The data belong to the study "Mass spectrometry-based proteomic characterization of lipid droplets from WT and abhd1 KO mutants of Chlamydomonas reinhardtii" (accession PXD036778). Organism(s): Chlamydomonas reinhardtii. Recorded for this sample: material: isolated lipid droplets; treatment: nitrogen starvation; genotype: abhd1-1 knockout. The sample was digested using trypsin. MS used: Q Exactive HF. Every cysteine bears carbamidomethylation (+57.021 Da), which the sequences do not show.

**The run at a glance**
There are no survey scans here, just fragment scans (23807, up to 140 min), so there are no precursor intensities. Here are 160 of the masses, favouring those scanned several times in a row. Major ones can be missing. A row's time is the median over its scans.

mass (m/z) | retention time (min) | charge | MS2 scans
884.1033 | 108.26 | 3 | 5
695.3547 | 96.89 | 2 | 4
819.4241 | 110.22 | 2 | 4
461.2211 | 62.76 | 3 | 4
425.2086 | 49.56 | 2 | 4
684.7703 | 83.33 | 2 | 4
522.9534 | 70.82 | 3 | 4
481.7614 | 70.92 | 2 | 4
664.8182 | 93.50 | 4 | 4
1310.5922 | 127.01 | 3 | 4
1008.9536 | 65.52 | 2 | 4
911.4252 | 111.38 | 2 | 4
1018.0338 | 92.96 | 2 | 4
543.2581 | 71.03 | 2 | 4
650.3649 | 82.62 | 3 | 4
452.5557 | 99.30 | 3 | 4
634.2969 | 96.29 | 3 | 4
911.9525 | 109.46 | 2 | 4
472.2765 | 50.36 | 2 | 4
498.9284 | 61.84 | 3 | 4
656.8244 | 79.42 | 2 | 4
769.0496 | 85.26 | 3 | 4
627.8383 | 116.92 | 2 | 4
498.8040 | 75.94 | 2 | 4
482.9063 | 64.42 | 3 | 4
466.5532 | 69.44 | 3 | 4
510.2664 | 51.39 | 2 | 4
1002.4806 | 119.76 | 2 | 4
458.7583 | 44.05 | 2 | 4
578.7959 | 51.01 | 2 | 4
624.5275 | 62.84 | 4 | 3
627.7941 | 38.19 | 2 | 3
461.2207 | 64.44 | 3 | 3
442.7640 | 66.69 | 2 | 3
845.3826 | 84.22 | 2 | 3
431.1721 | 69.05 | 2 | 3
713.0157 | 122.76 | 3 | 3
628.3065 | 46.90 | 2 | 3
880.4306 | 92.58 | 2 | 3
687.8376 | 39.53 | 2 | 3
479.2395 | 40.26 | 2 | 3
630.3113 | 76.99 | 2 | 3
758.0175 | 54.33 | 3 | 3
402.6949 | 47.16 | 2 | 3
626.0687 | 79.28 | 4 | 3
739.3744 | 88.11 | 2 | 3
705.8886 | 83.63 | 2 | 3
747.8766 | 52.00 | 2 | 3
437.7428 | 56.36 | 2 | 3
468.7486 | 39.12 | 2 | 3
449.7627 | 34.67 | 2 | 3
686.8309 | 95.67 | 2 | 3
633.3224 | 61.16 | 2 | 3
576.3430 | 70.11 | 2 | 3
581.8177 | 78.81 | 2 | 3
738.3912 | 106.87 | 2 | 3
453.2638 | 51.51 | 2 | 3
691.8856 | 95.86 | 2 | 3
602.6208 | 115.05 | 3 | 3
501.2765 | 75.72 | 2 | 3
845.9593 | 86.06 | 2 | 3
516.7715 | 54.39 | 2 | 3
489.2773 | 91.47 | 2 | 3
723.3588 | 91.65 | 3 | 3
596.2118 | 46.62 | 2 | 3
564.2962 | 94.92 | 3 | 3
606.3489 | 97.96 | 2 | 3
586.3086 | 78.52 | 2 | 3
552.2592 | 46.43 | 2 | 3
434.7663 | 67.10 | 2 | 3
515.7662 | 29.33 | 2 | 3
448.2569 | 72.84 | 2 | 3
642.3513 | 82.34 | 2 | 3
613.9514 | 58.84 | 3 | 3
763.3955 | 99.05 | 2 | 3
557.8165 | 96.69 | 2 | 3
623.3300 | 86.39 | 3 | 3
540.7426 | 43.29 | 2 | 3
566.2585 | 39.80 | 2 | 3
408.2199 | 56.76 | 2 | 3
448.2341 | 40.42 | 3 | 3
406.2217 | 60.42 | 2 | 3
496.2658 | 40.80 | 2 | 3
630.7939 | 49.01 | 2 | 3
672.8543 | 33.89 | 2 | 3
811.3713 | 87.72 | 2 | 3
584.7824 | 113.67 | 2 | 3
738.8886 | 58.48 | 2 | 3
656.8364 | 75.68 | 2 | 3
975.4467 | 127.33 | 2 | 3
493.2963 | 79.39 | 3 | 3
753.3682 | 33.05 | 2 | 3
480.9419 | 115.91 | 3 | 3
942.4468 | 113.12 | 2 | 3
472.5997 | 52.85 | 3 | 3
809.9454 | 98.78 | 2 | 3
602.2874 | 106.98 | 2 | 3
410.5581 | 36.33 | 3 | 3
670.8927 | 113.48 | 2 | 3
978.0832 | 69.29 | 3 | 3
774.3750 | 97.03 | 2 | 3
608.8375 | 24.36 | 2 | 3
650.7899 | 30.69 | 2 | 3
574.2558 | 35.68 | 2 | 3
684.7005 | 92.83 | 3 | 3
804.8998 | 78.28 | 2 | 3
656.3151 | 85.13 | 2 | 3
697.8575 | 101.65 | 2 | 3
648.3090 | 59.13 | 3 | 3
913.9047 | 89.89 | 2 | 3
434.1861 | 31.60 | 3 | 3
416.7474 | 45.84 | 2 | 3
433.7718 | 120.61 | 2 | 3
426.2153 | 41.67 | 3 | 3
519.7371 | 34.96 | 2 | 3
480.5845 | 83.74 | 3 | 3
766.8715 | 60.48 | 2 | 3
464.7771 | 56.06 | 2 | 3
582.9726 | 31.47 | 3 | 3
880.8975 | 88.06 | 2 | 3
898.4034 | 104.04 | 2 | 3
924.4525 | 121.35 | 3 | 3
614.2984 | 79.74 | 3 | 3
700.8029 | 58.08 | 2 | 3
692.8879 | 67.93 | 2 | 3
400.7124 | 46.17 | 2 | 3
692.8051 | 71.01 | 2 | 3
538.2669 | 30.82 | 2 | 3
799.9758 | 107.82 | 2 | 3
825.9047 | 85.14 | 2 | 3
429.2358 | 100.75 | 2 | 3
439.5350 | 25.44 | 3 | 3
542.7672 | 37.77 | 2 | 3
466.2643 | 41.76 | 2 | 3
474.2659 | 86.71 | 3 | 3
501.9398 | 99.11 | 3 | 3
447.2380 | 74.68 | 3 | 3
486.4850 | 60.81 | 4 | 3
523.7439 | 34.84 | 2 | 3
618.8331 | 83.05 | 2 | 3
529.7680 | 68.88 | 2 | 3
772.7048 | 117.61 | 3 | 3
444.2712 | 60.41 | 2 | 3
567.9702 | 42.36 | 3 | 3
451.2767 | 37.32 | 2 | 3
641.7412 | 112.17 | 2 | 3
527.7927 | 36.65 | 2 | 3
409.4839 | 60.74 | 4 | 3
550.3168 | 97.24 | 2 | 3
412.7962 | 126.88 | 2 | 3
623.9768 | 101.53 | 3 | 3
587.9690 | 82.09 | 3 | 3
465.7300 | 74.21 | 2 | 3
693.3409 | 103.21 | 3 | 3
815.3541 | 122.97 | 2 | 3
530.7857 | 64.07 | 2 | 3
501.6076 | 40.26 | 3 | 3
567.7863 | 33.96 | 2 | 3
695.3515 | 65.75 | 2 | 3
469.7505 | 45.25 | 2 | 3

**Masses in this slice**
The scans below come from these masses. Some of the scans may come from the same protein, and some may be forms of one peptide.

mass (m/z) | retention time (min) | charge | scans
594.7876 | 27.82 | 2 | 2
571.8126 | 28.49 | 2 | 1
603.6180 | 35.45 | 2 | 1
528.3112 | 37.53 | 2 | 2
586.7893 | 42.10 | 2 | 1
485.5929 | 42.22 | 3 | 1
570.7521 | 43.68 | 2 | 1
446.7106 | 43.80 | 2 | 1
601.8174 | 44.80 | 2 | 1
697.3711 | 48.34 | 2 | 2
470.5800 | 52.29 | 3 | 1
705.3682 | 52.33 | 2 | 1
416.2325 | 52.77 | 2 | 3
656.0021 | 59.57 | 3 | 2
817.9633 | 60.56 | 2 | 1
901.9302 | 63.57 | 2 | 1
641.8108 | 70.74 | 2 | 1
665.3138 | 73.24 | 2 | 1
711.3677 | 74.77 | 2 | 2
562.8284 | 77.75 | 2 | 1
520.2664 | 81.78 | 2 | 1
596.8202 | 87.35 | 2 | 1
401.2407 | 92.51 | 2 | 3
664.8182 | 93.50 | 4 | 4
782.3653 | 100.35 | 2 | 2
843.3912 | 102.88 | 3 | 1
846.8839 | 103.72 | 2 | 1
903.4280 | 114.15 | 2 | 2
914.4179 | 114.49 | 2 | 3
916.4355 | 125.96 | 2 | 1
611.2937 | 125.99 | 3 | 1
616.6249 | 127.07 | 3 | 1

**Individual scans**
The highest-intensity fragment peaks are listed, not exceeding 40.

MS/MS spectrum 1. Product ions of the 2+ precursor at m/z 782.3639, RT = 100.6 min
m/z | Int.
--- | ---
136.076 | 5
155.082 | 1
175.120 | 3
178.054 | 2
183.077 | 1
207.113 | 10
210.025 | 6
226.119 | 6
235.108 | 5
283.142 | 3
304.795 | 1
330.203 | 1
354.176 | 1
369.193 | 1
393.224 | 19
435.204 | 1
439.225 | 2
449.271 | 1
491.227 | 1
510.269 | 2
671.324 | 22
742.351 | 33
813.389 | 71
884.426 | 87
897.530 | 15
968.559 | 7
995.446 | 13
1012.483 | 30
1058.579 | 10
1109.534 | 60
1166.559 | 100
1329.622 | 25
Leading candidate: SFYGPQAAAYDAFR
ID confidence: very high
Protein: Betaine lipid synthase (BTA1, Q6DN05)
Explained peaks: y1 = 175.120 | y3 = 393.224 | y6 = 742.351 | y7 = 813.389 | y8 = 884.426 | y9 = 1012.483 | y10 = 1109.534 | y11 = 1166.559 | y12 = 1329.622 | b2 = 235.108 | y4-NH3 = 491.227 | a2 = 207.113 | internal-GP = 155.082 | internal-PQ = 226.119 | internal-GPQ = 283.142 | internal-GPQA = 354.176 | immonium Y = 136.076

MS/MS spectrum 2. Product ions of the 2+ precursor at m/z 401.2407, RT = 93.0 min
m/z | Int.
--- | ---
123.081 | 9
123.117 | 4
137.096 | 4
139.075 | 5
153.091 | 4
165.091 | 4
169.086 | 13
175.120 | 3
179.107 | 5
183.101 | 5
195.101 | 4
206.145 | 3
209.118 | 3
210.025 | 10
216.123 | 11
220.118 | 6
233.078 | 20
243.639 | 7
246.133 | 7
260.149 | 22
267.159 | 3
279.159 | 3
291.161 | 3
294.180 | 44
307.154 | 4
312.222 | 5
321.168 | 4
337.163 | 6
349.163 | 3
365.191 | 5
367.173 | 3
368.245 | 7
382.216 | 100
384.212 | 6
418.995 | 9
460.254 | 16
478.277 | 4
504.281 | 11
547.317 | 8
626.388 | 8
Leading candidate: not identified

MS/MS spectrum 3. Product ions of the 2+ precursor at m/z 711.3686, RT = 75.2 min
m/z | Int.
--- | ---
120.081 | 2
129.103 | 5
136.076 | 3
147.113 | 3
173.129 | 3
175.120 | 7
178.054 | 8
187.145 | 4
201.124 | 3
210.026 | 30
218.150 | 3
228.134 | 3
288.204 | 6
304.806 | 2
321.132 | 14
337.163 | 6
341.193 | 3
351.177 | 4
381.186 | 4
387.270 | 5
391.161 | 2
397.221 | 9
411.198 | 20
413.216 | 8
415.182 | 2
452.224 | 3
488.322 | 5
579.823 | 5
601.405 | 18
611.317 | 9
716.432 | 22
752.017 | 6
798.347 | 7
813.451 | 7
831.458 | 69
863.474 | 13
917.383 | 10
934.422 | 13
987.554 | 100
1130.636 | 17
Leading candidate: LSSM(ox)K(fo)DDLTVLR
ID confidence: high
Protein: Betaine lipid synthase (BTA1, Q6DN05)
Explained peaks: y1 = 175.120 | y2 = 288.204 | y3 = 387.270 | y4 = 488.322 | y5 = 601.405 | y6 = 716.432 | y7 = 831.458 | y8 = 987.554 | y10++ = 611.317 | b2 = 201.124 | b8 = 934.422 | y7-H2O = 813.451 | a2 = 173.129

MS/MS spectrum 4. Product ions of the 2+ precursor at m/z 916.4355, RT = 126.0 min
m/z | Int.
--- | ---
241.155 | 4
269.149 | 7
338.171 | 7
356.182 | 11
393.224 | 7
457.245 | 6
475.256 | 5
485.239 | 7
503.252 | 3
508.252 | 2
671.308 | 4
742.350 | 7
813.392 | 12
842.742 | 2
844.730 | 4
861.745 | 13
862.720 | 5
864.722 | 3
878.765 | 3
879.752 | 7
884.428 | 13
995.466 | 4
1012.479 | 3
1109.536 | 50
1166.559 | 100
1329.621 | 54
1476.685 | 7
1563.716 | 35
Relative to scan 1, the neutral mass is about 268.14 Da heavier. The peaks in common include that scan's y3, y6, y7, y8, y9, y10, y11 and y12. Moved by the same mass: that scan's b2 to 503.252 (b4 here).
Leading candidate: (+26)-LESFYGPQAAAYDAFR
ID confidence: high
Protein: Betaine lipid synthase (BTA1, Q6DN05)
Explained peaks: y3 = 393.224 | y4 = 508.252 | y5 = 671.308 | y6 = 742.350 | y7 = 813.392 | y8 = 884.428 | y9 = 1012.479 | y10 = 1109.536 | y11 = 1166.559 | y12 = 1329.621 | y13 = 1476.685 | y14 = 1563.716 | b2 = 269.149 | b3 = 356.182 | b4 = 503.252 | y9-NH3 = 995.466 | b3-H2O = 338.171 | b4-H2O = 485.239 | a2 = 241.155 | a4 = 475.256

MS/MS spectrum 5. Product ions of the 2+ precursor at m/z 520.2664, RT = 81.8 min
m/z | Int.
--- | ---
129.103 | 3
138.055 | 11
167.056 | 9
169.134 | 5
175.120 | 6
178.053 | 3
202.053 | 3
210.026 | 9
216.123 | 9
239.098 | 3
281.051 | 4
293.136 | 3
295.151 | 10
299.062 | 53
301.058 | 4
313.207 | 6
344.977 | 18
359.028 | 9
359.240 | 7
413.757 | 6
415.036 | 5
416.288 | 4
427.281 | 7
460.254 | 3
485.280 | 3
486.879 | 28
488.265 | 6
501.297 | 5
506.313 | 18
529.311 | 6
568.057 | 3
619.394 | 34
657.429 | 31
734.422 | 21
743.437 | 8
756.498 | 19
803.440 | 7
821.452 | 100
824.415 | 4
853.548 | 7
Leading candidate: AM(ox)SDLFALR
ID confidence: very high
Protein: Acyl-coenzyme A oxidase (CHLRE_05g232002v5, A0A2K3DRX6)
Explained peaks: y1 = 175.120 | y3 = 359.240 | y4 = 506.313 | y5 = 619.394 | y6 = 734.422 | y7 = 821.452 | y7-H2O = 803.440 | parent-CH4SO++ = 488.265

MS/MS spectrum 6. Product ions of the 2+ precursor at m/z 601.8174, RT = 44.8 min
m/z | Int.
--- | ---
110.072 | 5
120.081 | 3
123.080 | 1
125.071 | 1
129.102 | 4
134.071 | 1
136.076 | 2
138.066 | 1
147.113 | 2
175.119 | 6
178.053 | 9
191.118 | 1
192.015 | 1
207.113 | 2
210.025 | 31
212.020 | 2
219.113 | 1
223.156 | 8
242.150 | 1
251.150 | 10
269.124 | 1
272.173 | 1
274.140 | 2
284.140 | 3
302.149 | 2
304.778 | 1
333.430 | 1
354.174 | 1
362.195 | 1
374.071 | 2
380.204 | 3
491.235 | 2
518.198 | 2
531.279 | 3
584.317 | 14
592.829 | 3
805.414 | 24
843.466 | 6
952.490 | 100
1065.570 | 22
Leading candidate: HLFSTNLNTR
ID confidence: high
Protein: PTC1m (PTC1p, A8HYL9)
Explained peaks: y1 = 175.119 | y7 = 805.414 | y8 = 952.490 | y9 = 1065.570 | b2 = 251.150 | b3-H2O = 380.204 | a2 = 223.156 | immonium H = 110.072 | immonium F = 120.081

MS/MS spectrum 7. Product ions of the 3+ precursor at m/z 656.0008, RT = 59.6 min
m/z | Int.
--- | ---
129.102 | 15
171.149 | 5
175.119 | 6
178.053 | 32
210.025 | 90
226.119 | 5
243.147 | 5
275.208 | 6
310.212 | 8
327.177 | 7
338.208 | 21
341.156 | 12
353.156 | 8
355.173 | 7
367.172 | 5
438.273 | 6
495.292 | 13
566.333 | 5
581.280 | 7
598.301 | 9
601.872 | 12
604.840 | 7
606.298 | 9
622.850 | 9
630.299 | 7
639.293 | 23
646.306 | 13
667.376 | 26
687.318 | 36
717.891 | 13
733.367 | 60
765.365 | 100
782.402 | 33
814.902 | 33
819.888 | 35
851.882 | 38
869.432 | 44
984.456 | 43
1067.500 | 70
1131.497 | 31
Leading candidate: (pyro)-QLIVGVNKM(ox)DSDTAGYKK
ID confidence: very high
Protein: Elongation factor Tu, chloroplastic (CHLRE_12g498600v5, A0A2K3D3E1)
Explained peaks: y2 = 275.208 | y3 = 438.273 | y4 = 495.292 | y5 = 566.333 | y6 = 667.376 | y7 = 782.402 | y8 = 869.432 | y9 = 984.456 | y10 = 1131.497 | y11++ = 630.299 | y12++ = 687.318 | y14++ = 765.365 | y15++ = 814.902 | b3 = 338.208 | y1-H2O = 129.102 | y10-CH4SO = 1067.500 | y11-CH4SO++ = 598.301 | y14-CH4SO++ = 733.367 | a3 = 310.212

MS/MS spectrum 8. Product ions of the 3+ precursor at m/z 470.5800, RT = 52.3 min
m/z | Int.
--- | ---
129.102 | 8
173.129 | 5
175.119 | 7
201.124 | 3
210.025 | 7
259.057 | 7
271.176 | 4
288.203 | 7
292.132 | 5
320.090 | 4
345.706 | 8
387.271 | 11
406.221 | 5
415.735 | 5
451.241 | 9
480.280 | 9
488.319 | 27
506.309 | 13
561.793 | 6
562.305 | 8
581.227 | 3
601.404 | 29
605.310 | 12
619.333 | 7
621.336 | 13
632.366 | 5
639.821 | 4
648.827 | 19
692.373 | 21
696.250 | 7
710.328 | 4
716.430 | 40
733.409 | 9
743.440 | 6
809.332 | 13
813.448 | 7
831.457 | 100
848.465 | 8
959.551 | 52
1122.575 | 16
Relative to scan 3, the neutral mass is about 12.00 Da lighter. Recurring here: that scan's b2, y1, y2, y3, y4, y5, y6 and y7. Shifted by that mass, divided by the ion's charge: scan 3's y10++ to 605.310.
Leading candidate: LSSM(diox)KDDLTVLR
ID confidence: high
Protein: Betaine lipid synthase (BTA1, Q6DN05)
Explained peaks: y1 = 175.119 | y2 = 288.203 | y3 = 387.271 | y4 = 488.319 | y5 = 601.404 | y6 = 716.430 | y7 = 831.457 | y8 = 959.551 | y8++ = 480.280 | y9 = 1122.575 | y9++ = 561.793 | y10++ = 605.310 | y11++ = 648.827 | b2 = 201.124 | b7 = 809.332 | y2-NH3 = 271.176 | y7-H2O = 813.448 | y11-H2O++ = 639.821 | a2 = 173.129 | internal-M(diox)K = 292.132

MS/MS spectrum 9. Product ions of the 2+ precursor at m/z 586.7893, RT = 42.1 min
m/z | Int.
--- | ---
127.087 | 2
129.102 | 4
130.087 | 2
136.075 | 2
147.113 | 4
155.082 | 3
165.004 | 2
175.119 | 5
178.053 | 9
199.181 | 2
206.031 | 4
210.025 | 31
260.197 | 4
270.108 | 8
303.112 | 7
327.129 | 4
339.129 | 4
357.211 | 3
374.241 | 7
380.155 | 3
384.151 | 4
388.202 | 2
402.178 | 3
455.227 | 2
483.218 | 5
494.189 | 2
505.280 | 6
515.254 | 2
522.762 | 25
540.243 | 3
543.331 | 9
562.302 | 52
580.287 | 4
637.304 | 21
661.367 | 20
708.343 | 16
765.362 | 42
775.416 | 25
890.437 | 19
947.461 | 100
Leading candidate: AGPGDNVGMNIK
ID confidence: very high
Protein: Elongation factor Tu, chloroplastic (CHLRE_12g498600v5, A0A2K3D3E1)
Explained peaks: y1 = 147.113 | y2 = 260.197 | y3 = 374.241 | y4 = 505.280 | y5 = 562.302 | y6 = 661.367 | y7 = 775.416 | y8 = 890.437 | y9 = 947.461 | y10++ = 522.762 | y1-H2O = 129.102 | y1-NH3 = 130.087 | y3-NH3 = 357.211 | b5-H2O = 380.155 | internal-GP-CO = 127.087 | internal-GP = 155.082 | internal-PGD = 270.108 | internal-GMN = 303.112 | internal-GPGD = 327.129 | internal-PGDN = 384.151 | internal-NVGM = 402.178 | internal-PGDNV = 483.218 | internal-PGDNVG = 540.243

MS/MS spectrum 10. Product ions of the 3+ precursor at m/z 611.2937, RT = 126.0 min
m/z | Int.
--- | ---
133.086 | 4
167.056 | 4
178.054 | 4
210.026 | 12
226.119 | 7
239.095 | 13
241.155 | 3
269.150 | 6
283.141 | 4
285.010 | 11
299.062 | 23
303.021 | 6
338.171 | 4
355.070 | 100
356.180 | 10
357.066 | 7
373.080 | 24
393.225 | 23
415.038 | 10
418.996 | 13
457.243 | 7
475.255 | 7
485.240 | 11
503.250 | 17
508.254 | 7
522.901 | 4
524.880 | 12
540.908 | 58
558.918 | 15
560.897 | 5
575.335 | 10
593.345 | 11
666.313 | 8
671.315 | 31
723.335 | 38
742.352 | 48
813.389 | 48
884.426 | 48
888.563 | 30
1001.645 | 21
Same neutral mass as scan 4, in a different charge state and at about the same time. Shared peaks include scan 4's b3, b4, y3, y4, y5, y6, y7 and y8.
Leading candidate: (+26)-LESFYGPQAAAYDAFR
ID confidence: high
Protein: Betaine lipid synthase (BTA1, Q6DN05)
Explained peaks: y3 = 393.225 | y4 = 508.254 | y5 = 671.315 | y6 = 742.352 | y7 = 813.389 | y8 = 884.426 | b2 = 269.150 | b3 = 356.180 | b4 = 503.250 | b5 = 666.313 | b6 = 723.335 | b3-H2O = 338.171 | b4-H2O = 485.240 | a2 = 241.155 | a4 = 475.255 | internal-PQ = 226.119 | internal-GPQ = 283.141

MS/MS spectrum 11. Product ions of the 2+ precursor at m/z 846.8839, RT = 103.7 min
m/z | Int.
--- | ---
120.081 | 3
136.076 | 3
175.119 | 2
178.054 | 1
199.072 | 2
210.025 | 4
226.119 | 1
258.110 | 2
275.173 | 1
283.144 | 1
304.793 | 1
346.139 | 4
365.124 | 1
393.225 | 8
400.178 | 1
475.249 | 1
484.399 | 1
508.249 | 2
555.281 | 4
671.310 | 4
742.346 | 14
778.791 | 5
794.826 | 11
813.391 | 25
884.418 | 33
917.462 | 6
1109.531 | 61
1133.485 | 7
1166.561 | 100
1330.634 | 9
Compared with scan 1, this peptide measures about 129.04 Da heavier. The peaks in common include that scan's y1, y3, y6, y7, y8, y10 and y11.
Leading candidate: ESFYGPQAAAYDAFR
ID confidence: very high
Protein: Betaine lipid synthase (BTA1, Q6DN05)
Explained peaks: y1 = 175.119 | y3 = 393.225 | y4 = 508.249 | y5 = 671.310 | y6 = 742.346 | y7 = 813.391 | y8 = 884.418 | y10 = 1109.531 | y10++ = 555.281 | y11 = 1166.561 | b2-H2O = 199.072 | b3-H2O = 346.139 | internal-PQ = 226.119 | immonium F = 120.081 | immonium Y = 136.076

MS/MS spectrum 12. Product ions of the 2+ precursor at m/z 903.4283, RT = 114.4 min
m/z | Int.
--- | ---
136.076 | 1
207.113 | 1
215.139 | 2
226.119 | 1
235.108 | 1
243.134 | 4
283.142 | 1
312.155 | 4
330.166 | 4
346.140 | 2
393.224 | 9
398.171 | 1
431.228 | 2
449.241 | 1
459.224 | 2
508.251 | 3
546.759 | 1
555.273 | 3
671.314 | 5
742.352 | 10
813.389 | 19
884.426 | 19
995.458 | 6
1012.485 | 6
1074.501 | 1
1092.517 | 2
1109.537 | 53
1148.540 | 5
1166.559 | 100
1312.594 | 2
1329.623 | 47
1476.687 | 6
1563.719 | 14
Against scan 4, the neutral mass is about 26.01 Da lighter. Shared peaks include that scan's y7, y8, y9, y10, y11, y12, y13 and y14. Shifted by that mass: that scan's b2 to 243.134, b3 to 330.166.
Leading candidate: LESFYGPQAAAYDAFR
ID confidence: very high
Protein: Betaine lipid synthase (BTA1, Q6DN05)
Explained peaks: y3 = 393.224 | y4 = 508.251 | y5 = 671.314 | y6 = 742.352 | y7 = 813.389 | y8 = 884.426 | y9 = 1012.485 | y10 = 1109.537 | y10++ = 555.273 | y11 = 1166.559 | y12 = 1329.623 | y13 = 1476.687 | y14 = 1563.719 | b2 = 243.134 | b3 = 330.166 | y9-NH3 = 995.458 | y10-NH3 = 1092.517 | y10-NH3++ = 546.759 | y11-H2O = 1148.540 | y12-NH3 = 1312.594 | b3-H2O = 312.155 | b4-H2O = 459.224 | a2 = 215.139 | internal-SF-CO = 207.113 | internal-PQ = 226.119 | internal-SF = 235.108 | internal-GPQ = 283.142 | internal-SFY = 398.171 | immonium Y = 136.076

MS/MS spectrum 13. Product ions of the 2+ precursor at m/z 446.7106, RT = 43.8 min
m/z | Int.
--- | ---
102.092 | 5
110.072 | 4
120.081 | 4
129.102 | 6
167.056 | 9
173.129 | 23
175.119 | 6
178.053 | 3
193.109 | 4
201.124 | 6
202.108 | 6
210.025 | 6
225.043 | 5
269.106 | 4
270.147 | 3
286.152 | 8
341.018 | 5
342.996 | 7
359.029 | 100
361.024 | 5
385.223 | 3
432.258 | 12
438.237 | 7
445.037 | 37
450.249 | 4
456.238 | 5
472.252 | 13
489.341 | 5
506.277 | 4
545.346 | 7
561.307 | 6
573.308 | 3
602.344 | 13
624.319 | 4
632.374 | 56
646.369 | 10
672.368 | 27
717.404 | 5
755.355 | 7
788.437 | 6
Leading candidate: HMWFGSK
ID confidence: high
Protein: Betaine lipid synthase (BTA1, Q6DN05)
Explained peaks: y4 = 438.237 | y5 = 624.319 | y6 = 755.355 | b2 = 269.106 | y1-H2O = 129.102 | immonium H = 110.072 | immonium F = 120.081

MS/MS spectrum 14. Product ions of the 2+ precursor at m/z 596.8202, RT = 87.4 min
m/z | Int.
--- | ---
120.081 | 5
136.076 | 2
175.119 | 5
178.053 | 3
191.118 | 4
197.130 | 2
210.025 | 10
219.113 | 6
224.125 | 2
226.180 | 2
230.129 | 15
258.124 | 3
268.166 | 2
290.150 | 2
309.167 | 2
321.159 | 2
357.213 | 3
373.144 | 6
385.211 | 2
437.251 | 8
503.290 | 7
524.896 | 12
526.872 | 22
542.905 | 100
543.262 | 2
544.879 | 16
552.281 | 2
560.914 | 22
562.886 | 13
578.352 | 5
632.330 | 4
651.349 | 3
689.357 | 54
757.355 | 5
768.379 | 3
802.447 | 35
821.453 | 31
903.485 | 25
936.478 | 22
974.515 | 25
Leading candidate: FAATLGELTGGR
ID confidence: very high
Protein: Acyl-coenzyme A oxidase (CHLRE_05g232002v5, A0A2K3DRX6)
Explained peaks: y1 = 175.119 | y5 = 503.290 | y6 = 632.330 | y7 = 689.357 | y8 = 802.447 | y9 = 903.485 | y10 = 974.515 | b2 = 219.113 | b3 = 290.150 | a2 = 191.118 | internal-AATL = 357.213 | immonium F = 120.081

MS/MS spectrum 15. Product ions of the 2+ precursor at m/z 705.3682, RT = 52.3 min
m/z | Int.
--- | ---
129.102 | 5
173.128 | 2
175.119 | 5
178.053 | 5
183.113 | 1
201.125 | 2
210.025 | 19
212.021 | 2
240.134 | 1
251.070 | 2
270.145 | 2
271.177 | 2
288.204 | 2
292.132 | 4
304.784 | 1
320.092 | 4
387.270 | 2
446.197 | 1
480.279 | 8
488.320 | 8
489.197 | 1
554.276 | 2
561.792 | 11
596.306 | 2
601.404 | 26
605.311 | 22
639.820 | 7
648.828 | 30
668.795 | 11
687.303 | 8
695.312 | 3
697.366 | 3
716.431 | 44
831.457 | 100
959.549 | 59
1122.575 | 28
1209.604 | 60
The same neutral mass as scan 8, at another charge and at about the same time. Shared peaks include that scan's y6, y7, y8, y8++, y9, y9++, y10++ and y11++.
Leading candidate: LSSM(diox)KDDLTVLR
ID confidence: high
Protein: Betaine lipid synthase (BTA1, Q6DN05)
Explained peaks: y1 = 175.119 | y2 = 288.204 | y3 = 387.270 | y4 = 488.320 | y5 = 601.404 | y6 = 716.431 | y7 = 831.457 | y8 = 959.549 | y8++ = 480.279 | y9 = 1122.575 | y9++ = 561.792 | y10 = 1209.604 | y10++ = 605.311 | y11++ = 648.828 | b2 = 201.125 | y2-NH3 = 271.177 | y10-H2O++ = 596.306 | y11-H2O++ = 639.820 | b2-H2O = 183.113 | b3-H2O = 270.145 | a2 = 173.128 | internal-SM(diox) = 251.070 | internal-M(diox)K = 292.132

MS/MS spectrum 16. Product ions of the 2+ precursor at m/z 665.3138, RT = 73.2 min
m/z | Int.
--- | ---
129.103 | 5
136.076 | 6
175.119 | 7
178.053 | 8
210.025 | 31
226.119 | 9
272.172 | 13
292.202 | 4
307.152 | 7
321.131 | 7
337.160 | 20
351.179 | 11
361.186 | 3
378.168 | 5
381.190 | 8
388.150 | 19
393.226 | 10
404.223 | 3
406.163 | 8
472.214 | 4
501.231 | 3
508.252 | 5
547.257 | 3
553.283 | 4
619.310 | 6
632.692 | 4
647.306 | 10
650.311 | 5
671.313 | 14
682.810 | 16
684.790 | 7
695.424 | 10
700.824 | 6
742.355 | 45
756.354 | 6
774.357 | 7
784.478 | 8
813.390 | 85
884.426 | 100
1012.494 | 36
Relative to scan 1, this peptide measures about 234.10 Da lighter. Shared peaks include scan 1's y1, y3, y6, y7, y8 and y9.
Leading candidate: YGPQAAAYDAFR
ID confidence: very high
Protein: Betaine lipid synthase (BTA1, Q6DN05)
Explained peaks: y1 = 175.119 | y3 = 393.226 | y4 = 508.252 | y5 = 671.313 | y6 = 742.355 | y7 = 813.390 | y8 = 884.426 | y9 = 1012.494 | internal-PQ = 226.119 | immonium Y = 136.076

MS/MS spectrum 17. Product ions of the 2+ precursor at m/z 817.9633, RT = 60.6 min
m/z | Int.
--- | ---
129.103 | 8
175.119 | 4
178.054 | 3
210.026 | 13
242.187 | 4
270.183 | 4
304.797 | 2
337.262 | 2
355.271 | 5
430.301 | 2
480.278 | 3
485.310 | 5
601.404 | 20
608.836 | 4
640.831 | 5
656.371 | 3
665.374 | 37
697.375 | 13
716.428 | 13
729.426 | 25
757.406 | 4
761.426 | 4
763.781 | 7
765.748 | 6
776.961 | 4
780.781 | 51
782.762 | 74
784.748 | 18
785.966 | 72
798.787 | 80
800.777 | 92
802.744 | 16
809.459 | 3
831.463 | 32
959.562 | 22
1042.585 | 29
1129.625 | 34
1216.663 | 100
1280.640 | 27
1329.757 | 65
Relative to scan 3, this peptide measures about 213.19 Da heavier. Recurring here: that scan's y1, y5, y6 and y7.
Leading candidate: LKLSSM(ox)KDDLTVLR
ID confidence: very high
Protein: Betaine lipid synthase (BTA1, Q6DN05)
Explained peaks: y1 = 175.119 | y5 = 601.404 | y6 = 716.428 | y7 = 831.463 | y8 = 959.562 | y8++ = 480.278 | y11 = 1280.640 | y11++ = 640.831 | y12++ = 697.375 | y13++ = 761.426 | b2 = 242.187 | b3 = 355.271 | y9-CH4SO = 1042.585 | y10-CH4SO = 1129.625 | y11-CH4SO = 1216.663 | y11-CH4SO++ = 608.836 | y12-CH4SO++ = 665.374 | y13-CH4SO++ = 729.426 | b3-H2O = 337.262 | parent-CH4SO++ = 785.966 | parent-NH3++ = 809.459

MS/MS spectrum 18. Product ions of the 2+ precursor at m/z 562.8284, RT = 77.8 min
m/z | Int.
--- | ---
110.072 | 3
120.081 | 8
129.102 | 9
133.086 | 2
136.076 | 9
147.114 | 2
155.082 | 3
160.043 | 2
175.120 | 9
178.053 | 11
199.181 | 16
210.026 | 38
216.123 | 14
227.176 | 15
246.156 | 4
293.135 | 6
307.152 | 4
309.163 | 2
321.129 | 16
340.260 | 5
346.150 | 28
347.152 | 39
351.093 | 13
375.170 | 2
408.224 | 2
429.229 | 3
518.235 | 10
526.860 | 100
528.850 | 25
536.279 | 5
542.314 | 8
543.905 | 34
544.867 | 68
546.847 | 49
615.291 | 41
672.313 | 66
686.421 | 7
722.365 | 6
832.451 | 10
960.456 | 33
Leading candidate: IILIGPPGCGK
ID confidence: very high
Protein: adenylate kinase (CHLRE_12g557600v5, A0A2K3D5Q3)
Explained peaks: y1 = 147.114 | y5 = 518.235 | y6 = 615.291 | y7 = 672.313 | b2 = 227.176 | b3 = 340.260 | y1-H2O = 129.102 | a2 = 199.181

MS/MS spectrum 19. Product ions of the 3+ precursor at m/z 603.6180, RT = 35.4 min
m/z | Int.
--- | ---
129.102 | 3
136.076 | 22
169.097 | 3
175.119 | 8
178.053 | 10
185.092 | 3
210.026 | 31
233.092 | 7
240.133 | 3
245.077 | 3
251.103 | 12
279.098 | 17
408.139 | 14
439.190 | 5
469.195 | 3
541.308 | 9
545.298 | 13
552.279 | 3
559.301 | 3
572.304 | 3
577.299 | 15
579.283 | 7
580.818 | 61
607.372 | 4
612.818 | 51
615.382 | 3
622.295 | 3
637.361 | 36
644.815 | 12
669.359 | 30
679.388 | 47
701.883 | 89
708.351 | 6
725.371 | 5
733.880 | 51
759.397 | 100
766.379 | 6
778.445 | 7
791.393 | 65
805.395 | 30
Leading candidate: YDEIANEM(ox)RHM(ox)LVR
ID confidence: high
Protein: Elongation factor Tu, chloroplastic (CHLRE_12g498600v5, A0A2K3D3E1)
Explained peaks: y1 = 175.119 | y8++ = 552.279 | y10++ = 644.815 | b2 = 279.098 | b3 = 408.139 | y5-CH4SO = 607.372 | y10-CH4SO++ = 612.818 | a2 = 251.103 | immonium Y = 136.076

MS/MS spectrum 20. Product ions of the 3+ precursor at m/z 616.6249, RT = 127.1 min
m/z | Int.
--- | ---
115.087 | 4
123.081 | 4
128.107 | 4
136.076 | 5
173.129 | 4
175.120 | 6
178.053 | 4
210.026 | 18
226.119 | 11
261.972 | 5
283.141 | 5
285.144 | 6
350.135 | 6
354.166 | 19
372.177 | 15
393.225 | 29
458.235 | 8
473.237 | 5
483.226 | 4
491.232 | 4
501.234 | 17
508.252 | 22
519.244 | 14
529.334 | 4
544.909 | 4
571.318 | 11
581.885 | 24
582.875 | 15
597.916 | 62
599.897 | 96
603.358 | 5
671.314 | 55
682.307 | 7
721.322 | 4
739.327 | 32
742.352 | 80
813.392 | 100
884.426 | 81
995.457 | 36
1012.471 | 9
Compared with scan 12, this peptide measures about 42.01 Da heavier. The peaks in common include scan 12's y3, y4, y5, y6, y7 and y8. Shifted by that mass: scan 12's b2 to 285.144, b3 to 372.177.
Leading candidate: (ac)-LESFYGPQAAAYDAFR
ID confidence: high
Protein: Betaine lipid synthase (BTA1, Q6DN05)
Explained peaks: y1 = 175.120 | y3 = 393.225 | y4 = 508.252 | y5 = 671.314 | y6 = 742.352 | y7 = 813.392 | y8 = 884.426 | b2 = 285.144 | b3 = 372.177 | b4 = 519.244 | b5 = 682.307 | b6 = 739.327 | y9-NH3 = 995.457 | b3-H2O = 354.166 | b4-H2O = 501.234 | b6-H2O = 721.322 | a1 = 128.107 | internal-PQ = 226.119 | internal-GPQ = 283.141 | internal-AYD = 350.135 | immonium Y = 136.076

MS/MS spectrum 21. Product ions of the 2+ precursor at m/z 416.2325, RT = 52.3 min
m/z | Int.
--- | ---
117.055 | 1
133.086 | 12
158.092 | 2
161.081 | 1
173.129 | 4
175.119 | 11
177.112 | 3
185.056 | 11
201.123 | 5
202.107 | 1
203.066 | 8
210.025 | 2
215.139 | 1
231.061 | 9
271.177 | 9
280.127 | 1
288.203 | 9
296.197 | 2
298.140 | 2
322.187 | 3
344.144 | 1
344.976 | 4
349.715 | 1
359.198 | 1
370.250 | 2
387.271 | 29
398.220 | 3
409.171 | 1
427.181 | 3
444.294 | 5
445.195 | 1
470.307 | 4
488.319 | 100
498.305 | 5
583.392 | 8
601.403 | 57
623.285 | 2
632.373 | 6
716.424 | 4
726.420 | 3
Relative to scan 8, the neutral mass is about 578.27 Da lighter. The peaks in common include scan 8's y1, y2, y3, y4, y5 and y6. Moved by the same mass: scan 8's b7 to 231.061 (b2 here).
Leading candidate: DDLTVLR
ID confidence: very high
Protein: Betaine lipid synthase (BTA1, Q6DN05)
Explained peaks: y1 = 175.119 | y2 = 288.203 | y3 = 387.271 | y4 = 488.319 | y5 = 601.403 | y6 = 716.424 | b2 = 231.061 | b3 = 344.144 | b4 = 445.195 | y1-NH3 = 158.092 | y2-NH3 = 271.177 | y4-H2O = 470.307 | y5-H2O = 583.392 | y6-H2O++ = 349.715 | b4-H2O = 427.181 | a2 = 203.066 | internal-TV-CO = 173.129 | internal-TV = 201.123 | internal-LT = 215.139

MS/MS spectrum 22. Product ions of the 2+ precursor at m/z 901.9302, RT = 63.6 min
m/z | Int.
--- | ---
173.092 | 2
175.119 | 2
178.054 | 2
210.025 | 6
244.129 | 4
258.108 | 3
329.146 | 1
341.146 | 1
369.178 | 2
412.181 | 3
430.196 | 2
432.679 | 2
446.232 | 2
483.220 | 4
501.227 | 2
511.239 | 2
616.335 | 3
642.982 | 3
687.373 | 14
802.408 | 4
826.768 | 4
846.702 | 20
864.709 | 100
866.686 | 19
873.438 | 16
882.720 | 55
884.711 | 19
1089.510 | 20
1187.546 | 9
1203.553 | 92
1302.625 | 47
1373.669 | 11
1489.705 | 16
Leading candidate: TAAADAVNSEADAAVAAER
ID confidence: very high
Protein: Uncharacterized protein (CHLRE_16g696000v5, A0A2K3CS95)
Explained peaks: y1 = 175.119 | y4 = 446.232 | y6 = 616.335 | y7 = 687.373 | y8 = 802.408 | y9 = 873.438 | y11 = 1089.510 | y12 = 1203.553 | y13 = 1302.625 | y14 = 1373.669 | b2 = 173.092 | b3 = 244.129 | b5 = 430.196 | b6 = 501.227 | b5-H2O = 412.181 | b6-H2O = 483.220 | internal-AAD = 258.108 | internal-AAAD = 329.146

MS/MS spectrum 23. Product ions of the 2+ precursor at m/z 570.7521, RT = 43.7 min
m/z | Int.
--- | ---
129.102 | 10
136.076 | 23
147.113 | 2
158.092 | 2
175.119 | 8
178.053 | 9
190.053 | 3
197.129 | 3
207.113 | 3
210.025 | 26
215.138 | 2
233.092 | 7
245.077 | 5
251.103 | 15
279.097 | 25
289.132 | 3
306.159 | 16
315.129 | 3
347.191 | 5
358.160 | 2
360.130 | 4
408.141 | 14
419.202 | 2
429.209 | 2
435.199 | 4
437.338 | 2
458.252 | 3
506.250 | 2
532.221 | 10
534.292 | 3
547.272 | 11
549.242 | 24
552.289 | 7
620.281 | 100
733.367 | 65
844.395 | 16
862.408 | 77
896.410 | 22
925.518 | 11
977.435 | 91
Against scan 19, the neutral mass is about 668.34 Da lighter. Shared peaks include that scan's b2, b3 and y1.
Leading candidate: YDEIANEMR
ID confidence: very high
Protein: Elongation factor Tu, chloroplastic (CHLRE_12g498600v5, A0A2K3D3E1)
Explained peaks: y1 = 175.119 | y2 = 306.159 | y3 = 435.199 | y4 = 549.242 | y5 = 620.281 | y6 = 733.367 | y7 = 862.408 | y8 = 977.435 | b2 = 279.097 | b3 = 408.141 | y1-NH3 = 158.092 | y2-NH3 = 289.132 | y4-NH3 = 532.221 | y7-H2O = 844.395 | a2 = 251.103 | internal-DE = 245.077 | internal-ANE = 315.129 | internal-DEI = 358.160 | immonium Y = 136.076

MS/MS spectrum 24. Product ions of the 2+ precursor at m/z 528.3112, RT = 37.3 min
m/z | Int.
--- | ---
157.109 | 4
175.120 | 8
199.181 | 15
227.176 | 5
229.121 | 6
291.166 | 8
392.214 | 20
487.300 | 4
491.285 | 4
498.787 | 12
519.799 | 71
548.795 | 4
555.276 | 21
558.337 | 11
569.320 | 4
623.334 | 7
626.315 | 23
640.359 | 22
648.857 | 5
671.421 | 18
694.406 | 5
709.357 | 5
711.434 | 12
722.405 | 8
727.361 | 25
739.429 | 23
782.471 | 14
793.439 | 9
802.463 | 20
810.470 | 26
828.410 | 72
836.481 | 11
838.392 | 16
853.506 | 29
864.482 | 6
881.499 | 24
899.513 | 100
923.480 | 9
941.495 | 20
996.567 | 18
Leading candidate: RPMLAAVAAR
ID confidence: very high
Protein: Betaine lipid synthase (BTA1, Q6DN05)
Explained peaks: y1 = 175.120 | y5 = 487.300 | y6 = 558.337 | y7 = 671.421 | y8 = 802.463 | y9 = 899.513 | b5 = 569.320 | b6 = 640.359 | b7 = 739.429 | b8 = 810.470 | b9 = 881.499 | y1-H2O = 157.109 | b6-NH3 = 623.334 | b7-NH3 = 722.405 | b8-NH3 = 793.439 | b9-NH3 = 864.482 | a7 = 711.434 | a8 = 782.471 | a9 = 853.506 | parent-NH3++ = 519.799
Likely also present: ILTTAYTGSK (2+), giving b2 = 227.176 | y3 = 291.166 | y4 = 392.214 | y5 = 555.276 | y6 = 626.315 | y7 = 727.361 | y8 = 828.410 | y9 = 941.495

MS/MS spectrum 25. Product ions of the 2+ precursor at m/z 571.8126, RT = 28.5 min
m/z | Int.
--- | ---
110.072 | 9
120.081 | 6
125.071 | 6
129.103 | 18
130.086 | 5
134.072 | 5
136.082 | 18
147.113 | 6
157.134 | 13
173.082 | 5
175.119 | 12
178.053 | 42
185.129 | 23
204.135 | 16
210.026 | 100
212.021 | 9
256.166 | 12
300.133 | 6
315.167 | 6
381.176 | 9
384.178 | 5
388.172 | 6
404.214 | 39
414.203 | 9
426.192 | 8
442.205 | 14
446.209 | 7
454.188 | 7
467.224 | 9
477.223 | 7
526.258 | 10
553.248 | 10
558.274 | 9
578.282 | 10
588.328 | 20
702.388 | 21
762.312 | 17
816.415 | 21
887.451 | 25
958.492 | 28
Leading candidate: IAAANNAIAEGK
ID confidence: very high
Protein: peptide-methionine (S)-S-oxide reductase (CHLRE_08g380300v5, A0A2K3DI00)
Explained peaks: y1 = 147.113 | y2 = 204.135 | y4 = 404.214 | y6 = 588.328 | y7 = 702.388 | y8 = 816.415 | y9 = 887.451 | y10 = 958.492 | b2 = 185.129 | b3 = 256.166 | y1-H2O = 129.103 | y1-NH3 = 130.086 | y3-H2O = 315.167 | a2 = 157.134 | internal-ANN = 300.133

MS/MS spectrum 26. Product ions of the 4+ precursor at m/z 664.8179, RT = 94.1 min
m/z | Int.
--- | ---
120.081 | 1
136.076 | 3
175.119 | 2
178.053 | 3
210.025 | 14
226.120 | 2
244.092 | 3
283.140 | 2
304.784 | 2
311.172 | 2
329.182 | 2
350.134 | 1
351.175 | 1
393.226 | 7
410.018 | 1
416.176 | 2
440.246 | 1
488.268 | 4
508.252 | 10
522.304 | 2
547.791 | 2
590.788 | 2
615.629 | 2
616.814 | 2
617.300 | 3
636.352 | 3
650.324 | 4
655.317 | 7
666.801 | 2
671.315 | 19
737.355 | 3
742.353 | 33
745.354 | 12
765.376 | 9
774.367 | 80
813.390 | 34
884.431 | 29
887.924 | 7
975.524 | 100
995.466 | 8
Compared with scan 12, the neutral mass is about 850.40 Da heavier. The peaks in common include scan 12's y3, y4, y5, y6, y7 and y8.
Leading candidate: KGDDHAARLESFYGPQAAAYDAFR
ID confidence: high
Protein: Betaine lipid synthase (BTA1, Q6DN05)
Explained peaks: y1 = 175.119 | y3 = 393.226 | y4 = 508.252 | y5 = 671.315 | y6 = 742.353 | y7 = 813.390 | y8 = 884.431 | b4 = 416.176 | b11++ = 590.788 | b14++ = 774.367 | y9-NH3 = 995.466 | b3-H2O = 283.140 | b12-H2O++ = 655.317 | internal-PQ = 226.120 | internal-AYD = 350.134 | immonium F = 120.081 | immonium Y = 136.076

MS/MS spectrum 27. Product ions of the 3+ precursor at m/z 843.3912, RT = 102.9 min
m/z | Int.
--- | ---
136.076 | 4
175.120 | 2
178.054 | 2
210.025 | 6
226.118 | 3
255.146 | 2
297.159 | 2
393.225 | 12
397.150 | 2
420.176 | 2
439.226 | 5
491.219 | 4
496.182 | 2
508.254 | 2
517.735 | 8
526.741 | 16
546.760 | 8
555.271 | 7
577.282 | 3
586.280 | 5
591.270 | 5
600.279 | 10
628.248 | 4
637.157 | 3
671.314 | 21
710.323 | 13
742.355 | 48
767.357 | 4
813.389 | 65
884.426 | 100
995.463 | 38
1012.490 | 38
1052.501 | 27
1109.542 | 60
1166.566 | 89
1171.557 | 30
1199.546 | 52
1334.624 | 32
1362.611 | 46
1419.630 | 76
Compared with scan 26, the neutral mass is about 128.09 Da lighter. The peaks in common include scan 26's y1, y3, y4, y5, y6, y7 and y8. Moved by the same mass, divided by the ion's charge: scan 26's b11++ to 526.741 (b10++ here), b14++ to 710.323 (b13++ here).
Leading candidate: GDDHAARLESFYGPQAAAYDAFR
ID confidence: very high
Protein: Betaine lipid synthase (BTA1, Q6DN05)
Explained peaks: y1 = 175.120 | y3 = 393.225 | y4 = 508.254 | y5 = 671.314 | y6 = 742.355 | y7 = 813.389 | y8 = 884.426 | y9 = 1012.490 | y10 = 1109.542 | y10++ = 555.271 | y11 = 1166.566 | y19++ = 1052.501 | b5 = 496.182 | b10++ = 526.741 | b11 = 1199.546 | b11++ = 600.279 | b12 = 1362.611 | b13 = 1419.630 | b13++ = 710.323 | y4-NH3 = 491.219 | y9-NH3 = 995.463 | y10-NH3++ = 546.760 | b10-H2O++ = 517.735 | b11-H2O++ = 591.270 | a11 = 1171.557 | a12 = 1334.624 | internal-PQ = 226.118 | immonium Y = 136.076

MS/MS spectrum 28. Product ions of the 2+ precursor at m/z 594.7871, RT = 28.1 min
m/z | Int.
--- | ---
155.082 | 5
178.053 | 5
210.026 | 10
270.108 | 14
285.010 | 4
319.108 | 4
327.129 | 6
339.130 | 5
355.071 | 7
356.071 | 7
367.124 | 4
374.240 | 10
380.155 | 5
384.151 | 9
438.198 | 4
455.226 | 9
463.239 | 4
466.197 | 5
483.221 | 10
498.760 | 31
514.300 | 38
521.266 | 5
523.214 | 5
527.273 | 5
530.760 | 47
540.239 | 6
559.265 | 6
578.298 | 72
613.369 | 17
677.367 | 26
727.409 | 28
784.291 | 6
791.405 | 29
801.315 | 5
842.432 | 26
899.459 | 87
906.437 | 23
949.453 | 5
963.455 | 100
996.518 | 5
Relative to scan 9, the neutral mass is about 16.00 Da heavier. The peaks in common include that scan's y3. Moved by the same mass: that scan's y5 to 578.298, y6 to 677.367, y7 to 791.405, y8 to 906.437, y9 to 963.455.
Leading candidate: AGPGDNVGM(ox)NIK
ID confidence: very high
Protein: Elongation factor Tu, chloroplastic (CHLRE_12g498600v5, A0A2K3D3E1)
Explained peaks: y3 = 374.240 | y5 = 578.298 | y6 = 677.367 | y7 = 791.405 | y8 = 906.437 | y9 = 963.455 | y10++ = 530.760 | y11++ = 559.265 | y5-CH4SO = 514.300 | y6-CH4SO = 613.369 | y7-CH4SO = 727.409 | y8-CH4SO = 842.432 | y9-CH4SO = 899.459 | y10-CH4SO = 996.518 | y10-CH4SO++ = 498.760 | y11-CH4SO++ = 527.273 | b5-H2O = 380.155 | internal-GP = 155.082 | internal-PGD = 270.108 | internal-GM(ox)N = 319.108 | internal-GPGD = 327.129 | internal-PGDN = 384.151 | internal-PGDNV = 483.221 | internal-PGDNVG = 540.239

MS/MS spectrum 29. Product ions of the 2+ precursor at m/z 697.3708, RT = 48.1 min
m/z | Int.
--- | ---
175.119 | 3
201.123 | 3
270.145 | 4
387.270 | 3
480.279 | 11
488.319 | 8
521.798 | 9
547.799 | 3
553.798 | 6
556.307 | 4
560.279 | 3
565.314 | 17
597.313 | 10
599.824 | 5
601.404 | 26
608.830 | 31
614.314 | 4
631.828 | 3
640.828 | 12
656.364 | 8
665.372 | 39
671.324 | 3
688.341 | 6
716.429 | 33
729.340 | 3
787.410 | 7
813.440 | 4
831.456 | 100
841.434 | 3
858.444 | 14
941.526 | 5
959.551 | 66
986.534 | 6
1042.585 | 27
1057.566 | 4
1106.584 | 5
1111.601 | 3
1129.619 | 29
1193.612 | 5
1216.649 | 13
Relative to scan 3, the neutral mass is about 28.00 Da lighter. Shared peaks include that scan's b2, y1, y3, y4, y5, y6 and y7. Shifted by that mass, divided by the ion's charge: that scan's y8 to 959.551, y10++ to 597.313.
Leading candidate: LSSM(ox)KDDLTVLR
ID confidence: very high
Protein: Betaine lipid synthase (BTA1, Q6DN05)
Explained peaks: y1 = 175.119 | y3 = 387.270 | y4 = 488.319 | y5 = 601.404 | y6 = 716.429 | y7 = 831.456 | y8 = 959.551 | y8++ = 480.279 | y9 = 1106.584 | y9++ = 553.798 | y10 = 1193.612 | y10++ = 597.313 | y11++ = 640.828 | b2 = 201.123 | y7-H2O = 813.440 | y9-CH4SO = 1042.585 | y9-CH4SO++ = 521.798 | y10-CH4SO = 1129.619 | y10-CH4SO++ = 565.314 | y11-CH4SO = 1216.649 | y11-CH4SO++ = 608.830 | y11-H2O++ = 631.828 | b3-H2O = 270.145 | b6-CH4SO = 614.314 | b7-CH4SO = 729.340 | parent-CH4SO++ = 665.372

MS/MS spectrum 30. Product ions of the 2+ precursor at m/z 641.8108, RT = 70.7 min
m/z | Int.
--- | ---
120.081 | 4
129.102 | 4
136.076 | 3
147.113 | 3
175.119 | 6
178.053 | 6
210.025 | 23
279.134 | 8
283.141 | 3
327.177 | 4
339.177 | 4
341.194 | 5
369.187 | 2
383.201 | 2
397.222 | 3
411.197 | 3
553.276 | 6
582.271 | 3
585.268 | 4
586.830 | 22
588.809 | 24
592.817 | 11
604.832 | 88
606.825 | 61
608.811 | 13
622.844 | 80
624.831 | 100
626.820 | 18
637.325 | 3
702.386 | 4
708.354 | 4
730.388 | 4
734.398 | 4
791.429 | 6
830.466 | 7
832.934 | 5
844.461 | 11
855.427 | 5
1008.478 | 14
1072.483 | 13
Leading candidate: LPGCFAM(ox)TELK
ID confidence: high
Protein: Acyl-coenzyme A oxidase (CHLRE_05g232002v5, A0A2K3DRX6)
Explained peaks: y1 = 147.113 | y5 = 637.325 | y6 = 708.354 | y7 = 855.427 | y9 = 1072.483 | y10++ = 585.268 | y1-H2O = 129.102 | y7-CH4SO = 791.429 | y9-CH4SO = 1008.478 | immonium F = 120.081

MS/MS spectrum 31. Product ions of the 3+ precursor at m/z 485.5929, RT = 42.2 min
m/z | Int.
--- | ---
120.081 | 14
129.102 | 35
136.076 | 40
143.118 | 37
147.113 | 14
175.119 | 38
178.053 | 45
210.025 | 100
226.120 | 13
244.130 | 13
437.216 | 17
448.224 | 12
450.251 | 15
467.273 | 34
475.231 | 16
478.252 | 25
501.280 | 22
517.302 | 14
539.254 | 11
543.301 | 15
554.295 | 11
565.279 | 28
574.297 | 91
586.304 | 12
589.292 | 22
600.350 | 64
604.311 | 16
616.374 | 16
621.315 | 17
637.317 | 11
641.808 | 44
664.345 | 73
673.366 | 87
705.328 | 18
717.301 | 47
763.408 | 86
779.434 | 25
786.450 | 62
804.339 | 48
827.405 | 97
Leading candidate: GLLTDKYVDM(ox)KR
ID confidence: very high
Protein: Acyl-coenzyme A oxidase (CHLRE_05g232002v5, A0A2K3DRX6)
Explained peaks: y1 = 175.119 | y3 = 450.251 | y4 = 565.279 | y5 = 664.345 | y6 = 827.405 | y7++ = 478.252 | y4-CH4SO = 501.280 | y5-CH4SO = 600.350 | y6-CH4SO = 763.408 | a2 = 143.118 | immonium Y = 136.076

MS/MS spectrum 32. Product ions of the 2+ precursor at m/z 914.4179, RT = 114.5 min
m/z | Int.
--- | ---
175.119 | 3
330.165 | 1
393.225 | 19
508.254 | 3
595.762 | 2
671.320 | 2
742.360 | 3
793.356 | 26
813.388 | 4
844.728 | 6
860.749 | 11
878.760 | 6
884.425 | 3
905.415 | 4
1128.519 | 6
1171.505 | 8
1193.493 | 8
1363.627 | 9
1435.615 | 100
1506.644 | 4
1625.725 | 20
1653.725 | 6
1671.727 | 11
Leading candidate: unidentified

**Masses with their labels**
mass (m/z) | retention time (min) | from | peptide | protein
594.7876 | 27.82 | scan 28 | AGPGDNVGM(ox)NIK | Elongation factor Tu, chloroplastic (A0A2K3D3E1)
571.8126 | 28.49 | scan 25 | IAAANNAIAEGK | peptide-methionine (S)-S-oxide reductase (A0A2K3DI00)
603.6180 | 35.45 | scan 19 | YDEIANEM(ox)RHM(ox)LVR | Elongation factor Tu, chloroplastic (A0A2K3D3E1)
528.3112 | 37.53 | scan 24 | RPMLAAVAAR | BTA1
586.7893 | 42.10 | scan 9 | AGPGDNVGMNIK | Elongation factor Tu, chloroplastic (A0A2K3D3E1)
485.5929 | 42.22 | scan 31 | GLLTDKYVDM(ox)KR | Acyl-coenzyme A oxidase (A0A2K3DRX6)
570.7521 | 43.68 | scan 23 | YDEIANEMR | Elongation factor Tu, chloroplastic (A0A2K3D3E1)
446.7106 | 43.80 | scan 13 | HMWFGSK | BTA1
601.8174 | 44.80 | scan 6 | HLFSTNLNTR | PTC1p
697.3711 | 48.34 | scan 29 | LSSM(ox)KDDLTVLR | BTA1
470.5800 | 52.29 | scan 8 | LSSM(diox)KDDLTVLR | BTA1
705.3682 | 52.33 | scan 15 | LSSM(diox)KDDLTVLR | BTA1
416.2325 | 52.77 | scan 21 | DDLTVLR | BTA1
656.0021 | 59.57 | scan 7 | (pyro)-QLIVGVNKM(ox)DSDTAGYKK | Elongation factor Tu, chloroplastic (A0A2K3D3E1)
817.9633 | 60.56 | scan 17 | LKLSSM(ox)KDDLTVLR | BTA1
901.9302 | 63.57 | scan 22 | TAAADAVNSEADAAVAAER | Uncharacterized protein (A0A2K3CS95)
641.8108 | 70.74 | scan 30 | LPGCFAM(ox)TELK | Acyl-coenzyme A oxidase (A0A2K3DRX6)
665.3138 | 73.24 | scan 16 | YGPQAAAYDAFR | BTA1
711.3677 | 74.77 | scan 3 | LSSM(ox)K(fo)DDLTVLR | BTA1
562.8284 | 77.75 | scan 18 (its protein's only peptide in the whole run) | IILIGPPGCGK | adenylate kinase (A0A2K3D5Q3) (rests on one peptide)
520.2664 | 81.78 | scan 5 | AM(ox)SDLFALR | Acyl-coenzyme A oxidase (A0A2K3DRX6)
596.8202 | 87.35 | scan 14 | FAATLGELTGGR | Acyl-coenzyme A oxidase (A0A2K3DRX6)
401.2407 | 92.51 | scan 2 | not assigned | -
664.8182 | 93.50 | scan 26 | KGDDHAARLESFYGPQAAAYDAFR | BTA1
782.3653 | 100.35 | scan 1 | SFYGPQAAAYDAFR | BTA1
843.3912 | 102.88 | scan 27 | GDDHAARLESFYGPQAAAYDAFR | BTA1
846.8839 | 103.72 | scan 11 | ESFYGPQAAAYDAFR | BTA1
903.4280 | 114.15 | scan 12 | LESFYGPQAAAYDAFR | BTA1
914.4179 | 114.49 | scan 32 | not assigned | -
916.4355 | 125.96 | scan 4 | (+26)-LESFYGPQAAAYDAFR | BTA1
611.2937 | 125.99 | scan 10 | (+26)-LESFYGPQAAAYDAFR | BTA1
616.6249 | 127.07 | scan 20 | (ac)-LESFYGPQAAAYDAFR | BTA1

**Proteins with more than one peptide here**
- Scans 1, 3, 4, 8, 10, 11, 12, 13, 15, 16, 17, 20, 21, 24, 26, 27 and 29: 11 peptides of Betaine lipid synthase (BTA1, Q6DN05). These scans cover residues 22-66 and 74-83 of its 666 residues.
- Scans 5, 14, 30 and 31: 4 peptides of Acyl-coenzyme A oxidase (CHLRE_05g232002v5, A0A2K3DRX6). These scans cover residues 153-163, 322-333, 396-407 and 604-612 of its 693 residues.
- Scans 7, 9, 19, 23 and 28: 4 peptides of Elongation factor Tu, chloroplastic (CHLRE_12g498600v5, A0A2K3D3E1). These scans cover residues 193-210, 213-226 and 359-370 of its 502 residues.